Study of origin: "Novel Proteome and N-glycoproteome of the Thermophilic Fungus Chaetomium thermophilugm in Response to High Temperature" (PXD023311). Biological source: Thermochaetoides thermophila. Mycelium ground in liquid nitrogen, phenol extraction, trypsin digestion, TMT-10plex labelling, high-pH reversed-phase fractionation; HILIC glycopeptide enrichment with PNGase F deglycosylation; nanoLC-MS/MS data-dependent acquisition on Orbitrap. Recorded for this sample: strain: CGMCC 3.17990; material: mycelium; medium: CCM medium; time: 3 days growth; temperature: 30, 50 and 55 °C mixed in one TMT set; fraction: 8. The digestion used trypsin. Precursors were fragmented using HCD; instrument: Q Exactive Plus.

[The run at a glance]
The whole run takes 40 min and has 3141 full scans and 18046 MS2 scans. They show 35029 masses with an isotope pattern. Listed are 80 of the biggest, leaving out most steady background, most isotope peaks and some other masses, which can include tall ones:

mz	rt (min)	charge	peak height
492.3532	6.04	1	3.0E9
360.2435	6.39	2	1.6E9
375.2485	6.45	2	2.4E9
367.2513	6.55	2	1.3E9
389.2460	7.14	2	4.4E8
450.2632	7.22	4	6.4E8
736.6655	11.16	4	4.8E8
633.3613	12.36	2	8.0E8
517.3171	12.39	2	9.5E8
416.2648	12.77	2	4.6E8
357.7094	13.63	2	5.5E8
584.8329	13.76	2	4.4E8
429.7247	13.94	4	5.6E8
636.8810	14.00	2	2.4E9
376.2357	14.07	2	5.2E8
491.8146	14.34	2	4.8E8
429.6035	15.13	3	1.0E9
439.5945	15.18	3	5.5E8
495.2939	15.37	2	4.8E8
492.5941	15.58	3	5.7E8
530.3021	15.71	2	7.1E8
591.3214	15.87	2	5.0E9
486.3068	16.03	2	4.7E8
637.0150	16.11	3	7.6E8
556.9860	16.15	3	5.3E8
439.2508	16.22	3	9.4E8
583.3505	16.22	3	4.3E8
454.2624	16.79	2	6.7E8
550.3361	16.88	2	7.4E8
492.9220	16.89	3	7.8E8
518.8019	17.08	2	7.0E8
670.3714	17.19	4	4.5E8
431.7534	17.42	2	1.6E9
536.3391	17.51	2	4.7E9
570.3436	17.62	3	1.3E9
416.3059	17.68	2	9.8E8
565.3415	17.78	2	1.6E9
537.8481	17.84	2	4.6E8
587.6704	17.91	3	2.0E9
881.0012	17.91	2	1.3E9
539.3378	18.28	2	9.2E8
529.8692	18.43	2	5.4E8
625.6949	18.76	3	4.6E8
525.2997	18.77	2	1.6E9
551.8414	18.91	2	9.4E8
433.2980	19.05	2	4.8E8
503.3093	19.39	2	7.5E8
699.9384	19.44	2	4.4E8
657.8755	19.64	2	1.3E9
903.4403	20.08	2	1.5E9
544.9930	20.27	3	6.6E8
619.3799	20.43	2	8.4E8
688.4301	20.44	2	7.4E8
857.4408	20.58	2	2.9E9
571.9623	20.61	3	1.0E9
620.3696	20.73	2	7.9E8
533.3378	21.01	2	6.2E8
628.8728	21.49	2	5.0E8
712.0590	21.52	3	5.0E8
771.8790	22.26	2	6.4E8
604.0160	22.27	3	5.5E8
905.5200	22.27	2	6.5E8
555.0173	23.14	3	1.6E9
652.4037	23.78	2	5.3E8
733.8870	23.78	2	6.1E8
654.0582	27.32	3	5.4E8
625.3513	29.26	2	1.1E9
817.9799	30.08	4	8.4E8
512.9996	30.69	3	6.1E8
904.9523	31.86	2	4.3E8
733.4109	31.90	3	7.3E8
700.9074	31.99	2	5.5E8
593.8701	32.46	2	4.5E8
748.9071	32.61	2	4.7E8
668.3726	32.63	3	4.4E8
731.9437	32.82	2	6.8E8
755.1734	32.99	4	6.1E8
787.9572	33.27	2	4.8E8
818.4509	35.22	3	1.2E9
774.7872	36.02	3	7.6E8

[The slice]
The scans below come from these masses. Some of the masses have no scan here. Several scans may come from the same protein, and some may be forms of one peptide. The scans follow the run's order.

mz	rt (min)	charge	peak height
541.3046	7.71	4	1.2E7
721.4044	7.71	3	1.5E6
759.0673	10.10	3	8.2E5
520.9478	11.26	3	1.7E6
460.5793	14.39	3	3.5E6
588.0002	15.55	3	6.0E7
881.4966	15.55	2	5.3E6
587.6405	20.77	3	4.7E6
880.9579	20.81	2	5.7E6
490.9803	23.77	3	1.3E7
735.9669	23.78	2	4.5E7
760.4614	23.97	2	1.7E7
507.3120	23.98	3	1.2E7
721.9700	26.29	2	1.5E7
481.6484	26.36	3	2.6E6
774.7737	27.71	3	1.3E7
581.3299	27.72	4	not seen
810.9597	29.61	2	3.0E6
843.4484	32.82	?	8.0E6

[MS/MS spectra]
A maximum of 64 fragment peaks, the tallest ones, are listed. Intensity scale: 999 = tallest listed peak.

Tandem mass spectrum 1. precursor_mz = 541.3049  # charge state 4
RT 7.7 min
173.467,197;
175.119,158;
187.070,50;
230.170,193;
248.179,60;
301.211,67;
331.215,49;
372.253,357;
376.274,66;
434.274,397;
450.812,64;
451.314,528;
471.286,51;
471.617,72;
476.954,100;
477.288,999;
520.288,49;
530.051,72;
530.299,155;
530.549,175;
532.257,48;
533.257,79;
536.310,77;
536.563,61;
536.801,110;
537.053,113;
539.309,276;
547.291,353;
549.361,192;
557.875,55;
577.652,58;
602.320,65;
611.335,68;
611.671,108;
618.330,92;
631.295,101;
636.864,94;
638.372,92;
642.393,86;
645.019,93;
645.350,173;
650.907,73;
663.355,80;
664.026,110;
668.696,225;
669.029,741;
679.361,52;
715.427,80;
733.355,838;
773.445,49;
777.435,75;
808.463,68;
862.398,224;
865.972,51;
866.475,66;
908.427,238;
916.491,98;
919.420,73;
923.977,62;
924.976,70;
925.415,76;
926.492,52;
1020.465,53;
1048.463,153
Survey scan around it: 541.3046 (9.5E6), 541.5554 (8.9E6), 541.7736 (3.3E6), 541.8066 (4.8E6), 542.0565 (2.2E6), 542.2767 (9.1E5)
Fragment assignments: 187.070 = DA internal, 230.170 = intact tag, 301.211 = y4+++, 331.215 = b1, 372.253 = y6+++, 376.274 = y1, 434.274 = y8+++, 451.314 = y4++, 477.288 = y9+++, 536.801 = precursor-H2O++++, 537.053 = precursor-NH3++++, 539.309 = y11+++, 547.291 = b3, 549.361 = y6-NH3++, 557.875 = y6++, 577.652 = y12+++, 611.335 = y13+++, 611.671 = y13+++ 13C, 618.330 = b4, 631.295 = b10++, 642.393 = y8-NH3++, 650.907 = y8++, 715.427 = y9++, 733.355 = b5, 808.463 = y11++, 862.398 = b6, 865.972 = y12++, 866.475 = y12++ 13C, 916.491 = y13++, 919.420 = b7, 1020.465 = a8, 1048.463 = b8
First choice: (tmt)-TTDADEGEGRPAK(tmt)K(tmt)
Chance of being right: 99%
Source protein: Bromo domain-containing protein (CTHT_0038800, G0S8N9, Chaetomium thermophilum)

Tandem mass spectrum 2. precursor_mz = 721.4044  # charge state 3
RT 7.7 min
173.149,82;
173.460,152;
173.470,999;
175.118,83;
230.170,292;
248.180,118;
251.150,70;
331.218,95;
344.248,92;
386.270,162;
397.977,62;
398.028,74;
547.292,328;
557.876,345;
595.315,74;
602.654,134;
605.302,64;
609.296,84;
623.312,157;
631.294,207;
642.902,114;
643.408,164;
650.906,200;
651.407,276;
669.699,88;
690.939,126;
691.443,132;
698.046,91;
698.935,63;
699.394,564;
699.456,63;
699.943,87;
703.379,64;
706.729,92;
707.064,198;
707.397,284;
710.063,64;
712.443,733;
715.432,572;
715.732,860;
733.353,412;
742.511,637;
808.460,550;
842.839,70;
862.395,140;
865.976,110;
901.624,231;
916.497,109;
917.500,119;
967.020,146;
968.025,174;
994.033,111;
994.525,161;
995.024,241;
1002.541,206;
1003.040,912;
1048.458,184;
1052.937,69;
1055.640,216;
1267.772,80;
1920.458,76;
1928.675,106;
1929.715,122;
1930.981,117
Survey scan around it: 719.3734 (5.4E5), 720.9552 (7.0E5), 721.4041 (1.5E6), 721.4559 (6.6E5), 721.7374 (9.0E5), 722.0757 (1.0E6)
The same neutral mass as scan 1, in a different charge state and at about the same time. Shared peaks include that scan's b8, b10++, y6++, y8++, y9++, y11++, y12++ and y13++.
Fragment assignments: 230.170 = intact tag, 331.218 = b1, 547.292 = b3, 557.876 = y6++, 631.294 = b10++, 650.906 = y8++, 651.407 = y8++ 13C, 715.432 = y9++, 715.732 = precursor-NH3+++, 733.353 = b5, 808.460 = y11++, 862.395 = b6, 865.976 = y12++, 901.624 = y4, 916.497 = y13++, 1048.458 = b8
First choice: (tmt)-TTDADEGEGRPAK(tmt)K(tmt)
Chance of being right: 99%
Source protein: Bromo domain-containing protein (CTHT_0038800, G0S8N9, Chaetomium thermophilum)

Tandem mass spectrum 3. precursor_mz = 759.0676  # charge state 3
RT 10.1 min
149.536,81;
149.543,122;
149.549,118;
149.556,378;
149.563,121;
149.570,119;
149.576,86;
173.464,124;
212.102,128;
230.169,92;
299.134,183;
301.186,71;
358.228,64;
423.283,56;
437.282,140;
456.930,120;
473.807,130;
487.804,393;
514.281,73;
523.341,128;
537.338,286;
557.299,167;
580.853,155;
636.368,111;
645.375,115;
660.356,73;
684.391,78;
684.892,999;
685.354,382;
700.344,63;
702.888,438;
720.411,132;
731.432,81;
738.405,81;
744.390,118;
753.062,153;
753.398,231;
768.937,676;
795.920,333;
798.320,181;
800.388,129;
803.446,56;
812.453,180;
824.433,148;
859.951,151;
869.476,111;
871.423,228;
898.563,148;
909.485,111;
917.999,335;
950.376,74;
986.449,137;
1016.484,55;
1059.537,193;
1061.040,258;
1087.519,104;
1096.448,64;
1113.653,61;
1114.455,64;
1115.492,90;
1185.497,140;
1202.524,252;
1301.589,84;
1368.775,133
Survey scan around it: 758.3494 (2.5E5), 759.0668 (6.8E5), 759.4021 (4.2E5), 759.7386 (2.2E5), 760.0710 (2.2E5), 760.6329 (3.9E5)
Fragment assignments: 230.169 = intact tag, 437.282 = b4++, 487.804 = b5++, 537.338 = b6++, 557.299 = y5, 580.853 = b7++, 636.368 = b8-H2O++, 645.375 = b8++, 685.354 = y7, 702.888 = b9++, 738.405 = b10++, 753.062 = precursor-H2O+++, 753.398 = precursor-NH3+++, 795.920 = b11++, 800.388 = y8, 824.433 = b12++, 859.951 = b13++, 871.423 = y9, 986.449 = y10, 1115.492 = y11, 1185.497 = y12-NH3, 1202.524 = y12, 1301.589 = y13
First choice: (tmt)-K(tmt)ASQTVSEDADGAPSTPR
Chance of being right: 99%
Source protein: HhH-GPD domain-containing protein (CTHT_0063560, G0SEF5, Chaetomium thermophilum)

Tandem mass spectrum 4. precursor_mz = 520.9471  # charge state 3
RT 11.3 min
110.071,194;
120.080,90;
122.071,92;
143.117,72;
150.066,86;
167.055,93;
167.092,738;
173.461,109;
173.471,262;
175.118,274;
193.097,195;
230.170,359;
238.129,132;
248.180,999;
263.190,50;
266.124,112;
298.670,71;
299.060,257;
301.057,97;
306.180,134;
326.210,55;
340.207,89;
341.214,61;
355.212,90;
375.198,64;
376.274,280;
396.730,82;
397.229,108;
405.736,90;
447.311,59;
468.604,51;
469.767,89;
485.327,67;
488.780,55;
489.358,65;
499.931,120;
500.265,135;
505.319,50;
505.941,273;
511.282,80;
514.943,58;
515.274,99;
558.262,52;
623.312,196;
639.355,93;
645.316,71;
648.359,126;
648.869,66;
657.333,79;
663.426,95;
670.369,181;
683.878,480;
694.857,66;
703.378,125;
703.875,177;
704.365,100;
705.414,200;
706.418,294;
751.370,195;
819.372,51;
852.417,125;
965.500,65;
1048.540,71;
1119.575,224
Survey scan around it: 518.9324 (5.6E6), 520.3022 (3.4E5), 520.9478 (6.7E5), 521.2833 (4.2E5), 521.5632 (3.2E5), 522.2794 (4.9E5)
Fragment assignments: 110.071 = imm(H), 120.080 = imm(F), 175.118 = y1, 230.170 = intact tag, 298.670 = b3++, 355.212 = b4++, 375.198 = y3, 396.730 = b5-H2O++, 405.736 = b5++, 469.767 = b6++, 511.282 = b7-H2O++, 514.943 = precursor-H2O+++, 515.274 = precursor-NH3+++, 623.312 = y5, 751.370 = y6, 852.417 = y7, 965.500 = y8, 1048.540 = y9-H2O, 1119.575 = y10-H2O
First choice: (tmt)-H(cam)ATLTQTFAER
Chance of being right: 75%
Source protein: Orotidine 5'-phosphate decarboxylase (CTHT_0006880, G0RYJ1, Chaetomium thermophilum), if the peptide is right

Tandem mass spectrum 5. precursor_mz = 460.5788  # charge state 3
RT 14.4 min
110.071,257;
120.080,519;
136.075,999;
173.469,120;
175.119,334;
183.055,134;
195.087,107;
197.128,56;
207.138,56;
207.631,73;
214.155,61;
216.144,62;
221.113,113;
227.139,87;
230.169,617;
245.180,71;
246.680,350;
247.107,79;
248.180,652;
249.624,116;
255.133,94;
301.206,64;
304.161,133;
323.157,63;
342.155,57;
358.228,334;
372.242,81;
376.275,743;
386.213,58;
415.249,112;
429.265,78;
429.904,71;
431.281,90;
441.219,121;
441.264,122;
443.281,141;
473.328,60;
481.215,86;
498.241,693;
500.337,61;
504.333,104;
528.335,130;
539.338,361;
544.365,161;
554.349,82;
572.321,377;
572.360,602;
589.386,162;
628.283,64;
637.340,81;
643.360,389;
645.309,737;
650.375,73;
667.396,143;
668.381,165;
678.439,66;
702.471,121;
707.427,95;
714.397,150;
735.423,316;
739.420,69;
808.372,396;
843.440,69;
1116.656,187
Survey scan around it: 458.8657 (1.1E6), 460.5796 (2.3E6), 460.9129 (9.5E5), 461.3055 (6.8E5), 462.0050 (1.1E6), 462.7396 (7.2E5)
Fragment assignments: 110.071 = imm(H), 120.080 = imm(F), 136.075 = imm(Y), 175.119 = y1, 195.087 = GH internal, 221.113 = y3++, 230.169 = intact tag, 249.624 = y4++, 304.161 = y2, 323.157 = y5++, 342.155 = FGH internal, 358.228 = b1, 431.281 = a2, 441.219 = y3, 441.264 = b2-H2O, 481.215 = y4-NH3, 498.241 = y4, 544.365 = a3, 554.349 = b3-H2O, 572.360 = b3, 628.283 = y5-NH3, 645.309 = y5, 707.427 = a4, 735.423 = b4, 808.372 = y6
First choice: (tmt)-QTLYFGHER
Chance of being right: 99%
Source protein: AB hydrolase-1 domain-containing protein (CTHT_0018080, G0S2Q4, Chaetomium thermophilum)
Likely also present: (tmt)-AAAEAAEYK(tmt), charge 3, m/z 461.26; its peaks: 372.242 = b2, 376.275 = y1, 443.281 = b3, 539.338 = y2, 572.321 = b4, 643.360 = b5, 668.381 = y3, 714.397 = b6, 739.420 = y4, 843.440 = b7

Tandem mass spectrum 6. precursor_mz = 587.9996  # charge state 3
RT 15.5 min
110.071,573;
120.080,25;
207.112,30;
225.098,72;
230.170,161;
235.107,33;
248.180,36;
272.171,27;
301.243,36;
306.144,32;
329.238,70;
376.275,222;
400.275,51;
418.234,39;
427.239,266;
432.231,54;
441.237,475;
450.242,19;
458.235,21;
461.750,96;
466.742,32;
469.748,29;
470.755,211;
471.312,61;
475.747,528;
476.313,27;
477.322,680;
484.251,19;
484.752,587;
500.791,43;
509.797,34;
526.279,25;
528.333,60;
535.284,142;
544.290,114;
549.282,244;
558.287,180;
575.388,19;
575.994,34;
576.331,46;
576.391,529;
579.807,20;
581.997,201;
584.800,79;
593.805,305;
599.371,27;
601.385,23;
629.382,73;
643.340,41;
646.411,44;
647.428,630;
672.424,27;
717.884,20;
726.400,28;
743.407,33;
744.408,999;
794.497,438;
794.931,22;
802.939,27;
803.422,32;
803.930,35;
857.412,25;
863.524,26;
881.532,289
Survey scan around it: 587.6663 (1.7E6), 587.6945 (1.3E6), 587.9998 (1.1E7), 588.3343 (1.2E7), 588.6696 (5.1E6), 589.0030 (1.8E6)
Fragment assignments: 110.071 = imm(H), 120.080 = imm(F), 207.112 = SF-CO internal, 225.098 = HS internal, 230.170 = intact tag, 235.107 = SF internal, 301.243 = a1, 306.144 = SFA internal, 329.238 = b1, 376.275 = y1, 400.275 = b2, 432.231 = b7-H2O++, 441.237 = b7++, 471.312 = b3, 475.747 = b8-H2O++, 477.322 = y2, 484.752 = b8++, 500.791 = y7-H2O++, 509.797 = y7++, 528.333 = b4, 549.282 = b9-H2O++, 558.287 = b9++, 576.391 = y3, 581.997 = precursor-H2O+++, 584.800 = b10-H2O++, 593.805 = b10++, 601.385 = a5, 629.382 = b5, 643.340 = b11++, 647.428 = y4, 726.400 = b6-H2O, 744.408 = b6, 794.497 = y5, 863.524 = y6-H2O, 881.532 = y6
First choice: (tmt)-VAAGTDHSFAVTK(tmt)
Chance of being right: 99%
Source protein: Putative regulator of chromosome condensation protein (CTHT_0044600, G0S954, Chaetomium thermophilum)

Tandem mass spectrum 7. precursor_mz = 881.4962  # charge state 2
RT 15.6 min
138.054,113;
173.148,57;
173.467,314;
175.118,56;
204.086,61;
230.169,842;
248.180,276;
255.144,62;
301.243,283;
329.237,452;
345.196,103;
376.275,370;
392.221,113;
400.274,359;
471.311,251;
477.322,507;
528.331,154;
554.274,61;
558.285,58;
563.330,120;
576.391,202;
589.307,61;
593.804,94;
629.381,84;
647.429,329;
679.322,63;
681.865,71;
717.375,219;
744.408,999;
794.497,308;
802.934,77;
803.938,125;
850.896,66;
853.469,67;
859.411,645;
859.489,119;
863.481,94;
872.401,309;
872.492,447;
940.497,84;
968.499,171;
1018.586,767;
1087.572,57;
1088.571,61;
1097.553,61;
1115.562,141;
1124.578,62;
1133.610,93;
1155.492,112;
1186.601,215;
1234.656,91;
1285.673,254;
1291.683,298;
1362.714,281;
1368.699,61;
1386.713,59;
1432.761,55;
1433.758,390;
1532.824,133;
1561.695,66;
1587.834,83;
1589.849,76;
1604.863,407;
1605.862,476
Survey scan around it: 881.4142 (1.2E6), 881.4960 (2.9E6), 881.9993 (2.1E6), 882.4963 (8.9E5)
Same neutral mass as scan 6, in a different charge state and at about the same time. Shared peaks include scan 6's b6, b9++, b10++, y1, y2, y3, y4 and y5.
Fragment assignments: 230.169 = intact tag, 301.243 = a1, 329.237 = b1, 376.275 = y1, 400.274 = b2, 471.311 = b3, 477.322 = y2, 528.331 = b4, 558.285 = b9++, 576.391 = y3, 593.804 = b10++, 629.381 = b5, 647.429 = y4, 681.865 = y11++, 717.375 = y12++, 744.408 = b6, 794.497 = y5, 872.492 = precursor-H2O++, 940.497 = a8, 968.499 = b8, 1018.586 = y7, 1087.572 = a9, 1088.571 = a9 13C, 1097.553 = b9-H2O, 1115.562 = b9, 1133.610 = y8, 1186.601 = b10, 1234.656 = y9, 1285.673 = b11, 1291.683 = y10, 1362.714 = y11, 1368.699 = b12-H2O, 1386.713 = b12, 1433.758 = y12
First choice: (tmt)-VAAGTDHSFAVTK(tmt)
Chance of being right: 99%
Source protein: Putative regulator of chromosome condensation protein (CTHT_0044600, G0S954, Chaetomium thermophilum)

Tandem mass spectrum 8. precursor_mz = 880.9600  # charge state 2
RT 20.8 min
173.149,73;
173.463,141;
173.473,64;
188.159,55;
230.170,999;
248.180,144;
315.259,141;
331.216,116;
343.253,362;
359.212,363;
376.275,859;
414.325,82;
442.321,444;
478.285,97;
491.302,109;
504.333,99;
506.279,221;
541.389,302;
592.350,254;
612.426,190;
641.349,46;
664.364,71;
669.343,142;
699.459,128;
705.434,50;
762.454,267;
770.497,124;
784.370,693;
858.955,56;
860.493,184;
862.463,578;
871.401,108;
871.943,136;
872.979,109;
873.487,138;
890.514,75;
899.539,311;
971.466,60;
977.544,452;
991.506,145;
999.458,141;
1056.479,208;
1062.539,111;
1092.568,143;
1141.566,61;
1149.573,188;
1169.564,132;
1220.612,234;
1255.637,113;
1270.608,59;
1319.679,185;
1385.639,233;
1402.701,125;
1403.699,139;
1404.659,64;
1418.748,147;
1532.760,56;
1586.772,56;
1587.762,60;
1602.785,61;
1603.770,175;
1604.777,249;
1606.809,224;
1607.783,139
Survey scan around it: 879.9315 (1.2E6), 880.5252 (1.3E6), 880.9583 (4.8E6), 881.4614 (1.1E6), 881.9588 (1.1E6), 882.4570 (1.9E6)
Fragment assignments: 230.170 = intact tag, 331.216 = a1, 359.212 = b1, 376.275 = y1, 478.285 = a2, 491.302 = y2, 506.279 = b2, 592.350 = y3, 641.349 = a3, 669.343 = b3, 705.434 = y4, 762.454 = y5, 784.370 = b4, 871.401 = b5, 871.943 = precursor-H2O++, 873.487 = y6-NH3, 890.514 = y6, 971.466 = a6, 977.544 = y7, 999.458 = b6, 1056.479 = b7, 1092.568 = y8, 1141.566 = a8, 1169.564 = b8, 1255.637 = y9, 1270.608 = b9, 1385.639 = b10, 1402.701 = y10, 1403.699 = y10 13C
First choice: (tmt)-EFYDSQGITDK(tmt)
Chance of being right: 99%
Source protein: nicotinate phosphoribosyltransferase (CTHT_0058370, G0SCT6, Chaetomium thermophilum)

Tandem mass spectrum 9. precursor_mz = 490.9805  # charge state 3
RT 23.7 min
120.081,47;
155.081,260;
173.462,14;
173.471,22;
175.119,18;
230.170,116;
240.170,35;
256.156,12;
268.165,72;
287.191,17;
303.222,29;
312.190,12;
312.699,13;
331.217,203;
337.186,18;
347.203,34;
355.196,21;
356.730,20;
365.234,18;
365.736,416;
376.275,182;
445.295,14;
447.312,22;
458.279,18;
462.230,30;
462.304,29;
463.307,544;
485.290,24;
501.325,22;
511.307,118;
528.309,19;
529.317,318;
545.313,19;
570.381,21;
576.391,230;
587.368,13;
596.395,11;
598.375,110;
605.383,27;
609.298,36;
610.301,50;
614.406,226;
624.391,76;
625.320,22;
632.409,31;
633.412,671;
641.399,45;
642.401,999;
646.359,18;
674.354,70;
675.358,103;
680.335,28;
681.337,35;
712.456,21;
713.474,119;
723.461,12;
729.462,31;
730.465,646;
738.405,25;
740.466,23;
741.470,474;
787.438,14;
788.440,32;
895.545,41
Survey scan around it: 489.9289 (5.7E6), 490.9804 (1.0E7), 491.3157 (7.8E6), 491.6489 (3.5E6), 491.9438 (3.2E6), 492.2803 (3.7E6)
Fragment assignments: 155.081 = PG internal, 230.170 = intact tag, 268.165 = PGL internal, 303.222 = a1, 312.190 = PTL internal, 331.217 = b1, 355.196 = PGLS internal, 356.730 = y5-H2O++, 365.736 = y5++, 376.275 = y1, 445.295 = y2-H2O, 463.307 = y2, 501.325 = a3, 511.307 = b3-H2O, 529.317 = b3, 576.391 = y3, 614.406 = a4, 624.391 = b4-H2O, 633.412 = y4, 642.401 = b4, 712.456 = y5-H2O, 713.474 = a5, 723.461 = b5-H2O, 730.465 = y5, 741.470 = b5, 895.545 = b7
First choice: (tmt)-TPTLVPGLSK(tmt)
Chance of being right: 99%
Source protein: Putative regulator of chromosome condensation protein (CTHT_0044600, G0S954, Chaetomium thermophilum)
Likely also present: (tmt)-IDSELAFDTAR, charge 3, m/z 489.59; its peaks: 175.119 = y1, 347.203 = y3, 458.279 = b2, 462.230 = y4, 545.313 = b3, 609.298 = y5, 674.354 = b4, 680.335 = y6, 787.438 = b5

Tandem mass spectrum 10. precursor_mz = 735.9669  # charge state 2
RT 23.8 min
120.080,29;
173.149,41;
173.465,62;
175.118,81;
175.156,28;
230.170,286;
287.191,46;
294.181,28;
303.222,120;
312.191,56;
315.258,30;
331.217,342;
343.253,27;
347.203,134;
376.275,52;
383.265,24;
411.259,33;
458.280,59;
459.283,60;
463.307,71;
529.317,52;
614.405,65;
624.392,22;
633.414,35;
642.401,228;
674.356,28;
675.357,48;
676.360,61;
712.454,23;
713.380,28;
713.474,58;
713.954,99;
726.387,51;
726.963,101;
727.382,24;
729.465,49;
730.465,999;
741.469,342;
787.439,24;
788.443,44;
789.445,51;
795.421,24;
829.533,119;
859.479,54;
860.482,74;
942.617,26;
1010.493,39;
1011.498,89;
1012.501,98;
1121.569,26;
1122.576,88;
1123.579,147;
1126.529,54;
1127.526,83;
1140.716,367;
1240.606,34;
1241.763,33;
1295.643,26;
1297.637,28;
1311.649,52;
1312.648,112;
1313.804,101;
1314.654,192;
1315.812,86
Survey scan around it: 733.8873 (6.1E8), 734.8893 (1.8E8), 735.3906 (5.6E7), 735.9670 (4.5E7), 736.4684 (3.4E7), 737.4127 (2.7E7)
Same neutral mass as scan 9, in a different charge state and at about the same time. The peaks in common include that scan's b1, b3, b4, b5, y1, y2, y4 and y5.
Fragment assignments: 230.170 = intact tag, 294.181 = PTL-H2O internal, 303.222 = a1, 312.191 = PTL internal, 331.217 = b1, 376.275 = y1, 411.259 = PTLV internal, 463.307 = y2, 529.317 = b3, 614.405 = a4, 624.392 = b4-H2O, 633.414 = y4, 642.401 = b4, 712.454 = y5-H2O, 713.474 = a5, 726.963 = precursor-H2O++, 730.465 = y5, 741.469 = b5, 829.533 = y6, 942.617 = y7, 1140.716 = y9
First choice: (tmt)-TPTLVPGLSK(tmt)
Chance of being right: 99%
Source protein: Putative regulator of chromosome condensation protein (CTHT_0044600, G0S954, Chaetomium thermophilum)

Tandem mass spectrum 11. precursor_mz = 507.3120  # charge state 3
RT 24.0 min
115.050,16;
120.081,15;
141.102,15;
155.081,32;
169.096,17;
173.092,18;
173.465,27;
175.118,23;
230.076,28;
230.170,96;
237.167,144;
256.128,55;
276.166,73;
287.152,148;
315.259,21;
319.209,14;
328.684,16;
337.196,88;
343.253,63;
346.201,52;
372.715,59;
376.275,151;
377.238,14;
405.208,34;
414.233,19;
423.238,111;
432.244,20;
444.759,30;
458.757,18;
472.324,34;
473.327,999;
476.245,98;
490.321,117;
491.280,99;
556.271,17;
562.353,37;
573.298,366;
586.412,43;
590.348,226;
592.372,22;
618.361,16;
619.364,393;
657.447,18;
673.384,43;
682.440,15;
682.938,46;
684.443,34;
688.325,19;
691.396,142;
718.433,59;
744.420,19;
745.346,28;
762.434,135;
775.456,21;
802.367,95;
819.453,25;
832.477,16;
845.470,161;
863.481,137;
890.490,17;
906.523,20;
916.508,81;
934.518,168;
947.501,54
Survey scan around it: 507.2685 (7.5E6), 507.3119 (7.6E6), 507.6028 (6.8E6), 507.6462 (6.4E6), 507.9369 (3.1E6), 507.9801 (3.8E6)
Fragment assignments: 120.081 = imm(F), 155.081 = TA-H2O internal, 173.092 = TA internal, 230.170 = intact tag, 237.167 = y2++, 376.275 = y1, 377.238 = b1, 473.327 = y2, 491.280 = b2, 562.353 = a3, 586.412 = y3, 590.348 = b3, 657.447 = y4, 673.384 = b4-H2O, 691.396 = b4, 744.420 = b5-H2O, 762.434 = b5, 845.470 = b6-H2O, 863.481 = b6, 906.523 = a7, 916.508 = b7-H2O, 934.518 = b7
First choice: (tmt)-FNVTATAIPK(tmt)
Chance of being right: 99%
Source protein: CDP-diacylglycerol--serine O-phosphatidyltransferase (CTHT_0048810, G0SB42, Chaetomium thermophilum)
Likely also present: (tmt)-LFEVGGDPAETR, charge 3, m/z 507.27; its peaks: 175.118 = y1, 276.166 = y2, 405.208 = y3, 476.245 = y4, 490.321 = b2, 573.298 = y5, 619.364 = b3, 688.325 = y6, 718.433 = b4, 745.346 = y7, 775.456 = b5, 802.367 = y8, 832.477 = b6, 947.501 = b7

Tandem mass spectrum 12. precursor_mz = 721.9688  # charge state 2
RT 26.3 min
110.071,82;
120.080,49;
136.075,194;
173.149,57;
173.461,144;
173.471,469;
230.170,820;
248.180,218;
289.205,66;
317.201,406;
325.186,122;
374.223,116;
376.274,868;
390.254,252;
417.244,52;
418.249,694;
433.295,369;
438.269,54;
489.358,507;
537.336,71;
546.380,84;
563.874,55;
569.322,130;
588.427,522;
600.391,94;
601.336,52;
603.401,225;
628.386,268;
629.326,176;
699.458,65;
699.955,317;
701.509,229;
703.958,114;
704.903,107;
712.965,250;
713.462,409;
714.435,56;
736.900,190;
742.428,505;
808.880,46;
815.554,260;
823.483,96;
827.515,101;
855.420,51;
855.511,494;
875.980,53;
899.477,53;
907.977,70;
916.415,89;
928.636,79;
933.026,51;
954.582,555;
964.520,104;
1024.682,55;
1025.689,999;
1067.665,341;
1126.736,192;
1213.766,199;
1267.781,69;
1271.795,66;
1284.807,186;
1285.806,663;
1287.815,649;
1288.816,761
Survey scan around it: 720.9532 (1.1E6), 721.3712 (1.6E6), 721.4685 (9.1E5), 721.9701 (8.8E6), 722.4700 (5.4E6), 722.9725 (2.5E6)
Fragment assignments: 230.170 = intact tag, 289.205 = a1, 317.201 = b1, 325.186 = PLN internal, 376.274 = y1, 390.254 = a2, 418.249 = b2, 438.269 = PLNI internal, 489.358 = y2, 537.336 = PLNIV internal, 563.874 = y8++, 588.427 = y3, 600.391 = a4, 628.386 = b4, 701.509 = y4, 712.965 = precursor-H2O++, 713.462 = precursor-NH3++, 714.435 = a5, 742.428 = b5, 815.554 = y5, 827.515 = a6, 855.511 = b6, 928.636 = y6, 954.582 = b7, 1025.689 = y7, 1067.665 = b8, 1126.736 = y8
First choice: (tmt)-STPLNIVIK(tmt)
Chance of being right: 99%
Source protein: nicotinate phosphoribosyltransferase (CTHT_0058370, G0SCT6, Chaetomium thermophilum)

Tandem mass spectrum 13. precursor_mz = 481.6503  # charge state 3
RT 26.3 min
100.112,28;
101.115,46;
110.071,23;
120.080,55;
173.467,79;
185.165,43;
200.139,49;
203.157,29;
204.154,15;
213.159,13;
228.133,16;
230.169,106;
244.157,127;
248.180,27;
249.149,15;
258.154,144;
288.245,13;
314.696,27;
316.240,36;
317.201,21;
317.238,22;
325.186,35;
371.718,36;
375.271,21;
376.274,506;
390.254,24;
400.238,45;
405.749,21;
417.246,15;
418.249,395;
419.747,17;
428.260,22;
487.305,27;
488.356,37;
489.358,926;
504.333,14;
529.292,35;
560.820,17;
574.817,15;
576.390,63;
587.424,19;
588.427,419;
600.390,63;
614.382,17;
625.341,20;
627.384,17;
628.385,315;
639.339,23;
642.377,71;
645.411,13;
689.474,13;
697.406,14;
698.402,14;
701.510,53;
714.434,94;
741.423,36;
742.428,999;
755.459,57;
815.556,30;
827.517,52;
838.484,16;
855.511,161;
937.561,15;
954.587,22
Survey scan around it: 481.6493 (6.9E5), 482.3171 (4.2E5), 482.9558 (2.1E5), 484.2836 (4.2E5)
Same neutral mass as scan 12, in a different charge state and at about the same time. The peaks in common include that scan's b5, b6, b7, y1, y2, y3, y4 and y5.
Fragment assignments: 185.165 = IV-CO internal, 200.139 = LN-CO internal, 213.159 = IV internal, 228.133 = LN internal, 230.169 = intact tag, 317.201 = b1, 325.186 = PLN internal, 376.274 = y1, 390.254 = a2, 400.238 = b2-H2O, 418.249 = b2, 487.305 = a3, 489.358 = y2, 588.427 = y3, 600.390 = a4, 628.385 = b4, 701.510 = y4, 714.434 = a5, 742.428 = b5, 815.556 = y5, 827.517 = a6, 838.484 = b6-NH3, 855.511 = b6, 937.561 = b7-NH3, 954.587 = b7
First choice: (tmt)-STPLNIVIK(tmt)
Chance of being right: 99%
Source protein: nicotinate phosphoribosyltransferase (CTHT_0058370, G0SCT6, Chaetomium thermophilum)

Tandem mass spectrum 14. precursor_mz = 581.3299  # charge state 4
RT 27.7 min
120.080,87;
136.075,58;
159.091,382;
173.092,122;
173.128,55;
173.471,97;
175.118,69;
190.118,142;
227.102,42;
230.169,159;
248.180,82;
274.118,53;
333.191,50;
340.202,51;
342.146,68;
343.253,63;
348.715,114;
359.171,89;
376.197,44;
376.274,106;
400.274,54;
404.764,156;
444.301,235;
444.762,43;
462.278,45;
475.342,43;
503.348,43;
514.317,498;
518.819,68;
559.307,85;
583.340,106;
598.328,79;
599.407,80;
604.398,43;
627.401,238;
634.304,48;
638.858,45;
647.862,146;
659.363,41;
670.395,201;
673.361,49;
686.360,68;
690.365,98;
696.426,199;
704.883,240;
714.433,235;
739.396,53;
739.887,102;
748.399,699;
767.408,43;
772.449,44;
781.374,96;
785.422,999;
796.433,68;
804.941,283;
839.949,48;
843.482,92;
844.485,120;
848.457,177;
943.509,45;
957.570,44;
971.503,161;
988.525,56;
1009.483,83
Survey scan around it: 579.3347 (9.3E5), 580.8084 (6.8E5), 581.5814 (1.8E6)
Fragment assignments: 136.075 = imm(Y), 175.118 = y1, 230.169 = intact tag, 343.253 = b1, 400.274 = b2, 404.764 = y4++, 462.278 = y5++, 514.317 = b3, 518.819 = y6++, 583.340 = y7++, 599.407 = a4, 627.401 = b4, 638.858 = y8-H2O++, 647.862 = y8++, 696.426 = b5-H2O, 704.883 = y9++, 714.433 = b5, 739.396 = y10-H2O++, 739.887 = y10-NH3++, 748.399 = y10++, 796.433 = y11-NH3++, 804.941 = y11++, 839.949 = y12-NH3++, 848.457 = y12++
First choice: (tmt)-LGNISLSNEELDYLK(tmt)R
Chance of being right: 99%
Source protein: nicotinate phosphoribosyltransferase (CTHT_0058370, G0SCT6, Chaetomium thermophilum)

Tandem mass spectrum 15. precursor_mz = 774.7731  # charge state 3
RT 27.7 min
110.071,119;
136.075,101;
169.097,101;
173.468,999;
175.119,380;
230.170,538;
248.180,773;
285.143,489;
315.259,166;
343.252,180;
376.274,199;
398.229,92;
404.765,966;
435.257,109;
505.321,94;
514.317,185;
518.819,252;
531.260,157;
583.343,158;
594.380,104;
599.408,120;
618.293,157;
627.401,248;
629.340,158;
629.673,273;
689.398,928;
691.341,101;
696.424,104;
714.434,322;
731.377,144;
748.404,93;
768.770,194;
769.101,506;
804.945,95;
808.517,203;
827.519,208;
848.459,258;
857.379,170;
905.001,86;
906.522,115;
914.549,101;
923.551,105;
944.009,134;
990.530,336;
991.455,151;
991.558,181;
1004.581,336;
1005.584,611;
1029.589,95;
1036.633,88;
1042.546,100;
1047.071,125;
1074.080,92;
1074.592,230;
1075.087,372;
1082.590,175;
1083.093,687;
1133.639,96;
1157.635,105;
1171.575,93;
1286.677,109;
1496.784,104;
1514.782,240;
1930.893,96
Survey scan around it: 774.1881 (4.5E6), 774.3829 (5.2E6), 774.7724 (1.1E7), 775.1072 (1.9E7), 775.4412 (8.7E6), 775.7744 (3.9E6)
Same neutral mass as scan 14, at another charge and at about the same time. Recurring here: that scan's b5, y1, y4++, y6++, y7++, y10++, y11++ and y12++.
Fragment assignments: 136.075 = imm(Y), 175.119 = y1, 230.170 = intact tag, 315.259 = a1, 343.252 = b1, 404.765 = y4++, 514.317 = b3, 518.819 = y6++, 583.343 = y7++, 599.408 = a4, 627.401 = b4, 696.424 = b5-H2O, 714.434 = b5, 748.404 = y10++, 768.770 = precursor-H2O+++, 769.101 = precursor-NH3+++, 804.945 = y11++, 808.517 = y4, 827.519 = b6, 848.459 = y12++, 905.001 = y13++, 906.522 = y5-NH3, 914.549 = b7, 923.551 = y5, 990.530 = y15++, 1036.633 = y6, 1074.592 = b15++, 1075.087 = b15++ 13C, 1157.635 = b9, 1286.677 = b10, 1496.784 = b12-H2O, 1514.782 = b12
First choice: (tmt)-LGNISLSNEELDYLK(tmt)R
Chance of being right: 99%
Source protein: nicotinate phosphoribosyltransferase (CTHT_0058370, G0SCT6, Chaetomium thermophilum)

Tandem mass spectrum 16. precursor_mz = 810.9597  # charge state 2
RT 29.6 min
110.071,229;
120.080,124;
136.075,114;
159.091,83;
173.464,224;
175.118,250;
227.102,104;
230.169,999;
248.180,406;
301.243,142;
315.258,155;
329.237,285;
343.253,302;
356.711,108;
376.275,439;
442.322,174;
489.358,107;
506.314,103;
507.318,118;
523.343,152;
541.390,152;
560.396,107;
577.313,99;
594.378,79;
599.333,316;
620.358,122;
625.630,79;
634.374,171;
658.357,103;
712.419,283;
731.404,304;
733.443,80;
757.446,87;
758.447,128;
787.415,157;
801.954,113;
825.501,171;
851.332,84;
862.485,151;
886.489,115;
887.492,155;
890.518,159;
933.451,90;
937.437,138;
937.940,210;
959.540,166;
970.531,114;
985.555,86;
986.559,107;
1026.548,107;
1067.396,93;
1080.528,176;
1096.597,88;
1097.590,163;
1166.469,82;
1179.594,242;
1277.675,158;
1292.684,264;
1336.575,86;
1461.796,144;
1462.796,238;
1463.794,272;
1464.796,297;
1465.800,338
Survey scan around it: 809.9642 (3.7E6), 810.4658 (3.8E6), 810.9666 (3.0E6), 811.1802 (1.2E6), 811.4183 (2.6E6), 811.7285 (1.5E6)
Fragment assignments: 120.080 = imm(F), 175.118 = y1, 230.169 = intact tag, 301.243 = a1, 329.237 = b1, 442.322 = b2, 541.390 = b3, 731.404 = y6, 801.954 = precursor-H2O++, 890.518 = b6, 933.451 = y8, 959.540 = b7-H2O, 1080.528 = y9, 1179.594 = y10, 1292.684 = y11
First choice: (tmt)-VIVFSDSLNIER
Chance of being right: 99%
Source protein: nicotinate phosphoribosyltransferase (CTHT_0058370, G0SCT6, Chaetomium thermophilum)

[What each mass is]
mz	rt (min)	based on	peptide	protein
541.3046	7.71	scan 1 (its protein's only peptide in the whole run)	(tmt)-TTDADEGEGRPAK(tmt)K(tmt)	Bromo domain-containing protein (G0S8N9) (rests on one peptide)
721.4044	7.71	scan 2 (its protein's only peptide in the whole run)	(tmt)-TTDADEGEGRPAK(tmt)K(tmt)	Bromo domain-containing protein (G0S8N9) (rests on one peptide)
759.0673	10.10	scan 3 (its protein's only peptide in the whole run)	(tmt)-K(tmt)ASQTVSEDADGAPSTPR	HhH-GPD domain-containing protein (G0SEF5) (rests on one peptide)
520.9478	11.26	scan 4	(tmt)-H(cam)ATLTQTFAER (uncertain)	Orotidine 5'-phosphate decarboxylase (G0RYJ1), if the peptide is right
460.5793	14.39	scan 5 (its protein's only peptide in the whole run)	(tmt)-QTLYFGHER	AB hydrolase-1 domain-containing protein (G0S2Q4) (rests on one peptide)
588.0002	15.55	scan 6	(tmt)-VAAGTDHSFAVTK(tmt)	Putative regulator of chromosome condensation protein (G0S954)
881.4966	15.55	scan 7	(tmt)-VAAGTDHSFAVTK(tmt)	Putative regulator of chromosome condensation protein (G0S954)
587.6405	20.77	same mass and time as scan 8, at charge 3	(tmt)-EFYDSQGITDK(tmt)	nicotinate phosphoribosyltransferase (G0SCT6)
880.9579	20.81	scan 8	(tmt)-EFYDSQGITDK(tmt)	nicotinate phosphoribosyltransferase (G0SCT6)
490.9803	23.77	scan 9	(tmt)-TPTLVPGLSK(tmt)	Putative regulator of chromosome condensation protein (G0S954)
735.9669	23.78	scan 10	(tmt)-TPTLVPGLSK(tmt)	Putative regulator of chromosome condensation protein (G0S954)
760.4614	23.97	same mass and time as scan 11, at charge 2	(tmt)-FNVTATAIPK(tmt)	CDP-diacylglycerol--serine O-phosphatidyltransferase (G0SB42)
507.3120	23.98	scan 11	(tmt)-FNVTATAIPK(tmt)	CDP-diacylglycerol--serine O-phosphatidyltransferase (G0SB42)
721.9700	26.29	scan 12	(tmt)-STPLNIVIK(tmt)	nicotinate phosphoribosyltransferase (G0SCT6)
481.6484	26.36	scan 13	(tmt)-STPLNIVIK(tmt)	nicotinate phosphoribosyltransferase (G0SCT6)
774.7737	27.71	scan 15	(tmt)-LGNISLSNEELDYLK(tmt)R	nicotinate phosphoribosyltransferase (G0SCT6)
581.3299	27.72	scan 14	(tmt)-LGNISLSNEELDYLK(tmt)R	nicotinate phosphoribosyltransferase (G0SCT6)
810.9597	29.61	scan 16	(tmt)-VIVFSDSLNIER	nicotinate phosphoribosyltransferase (G0SCT6)
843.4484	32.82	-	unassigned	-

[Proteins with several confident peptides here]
- Scans 6, 7, 9 and 10: 2 peptides of Putative regulator of chromosome condensation protein (CTHT_0044600, G0S954, Chaetomium thermophilum). These scans cover residues 356-365 and 549-561 of its 623 residues.
- Scans 8, 12, 13, 14, 15 and 16: 4 peptides of nicotinate phosphoribosyltransferase (CTHT_0058370, G0SCT6, Chaetomium thermophilum). These scans cover residues 67-82, 358-368, 370-381 and 417-425 of its 484 residues.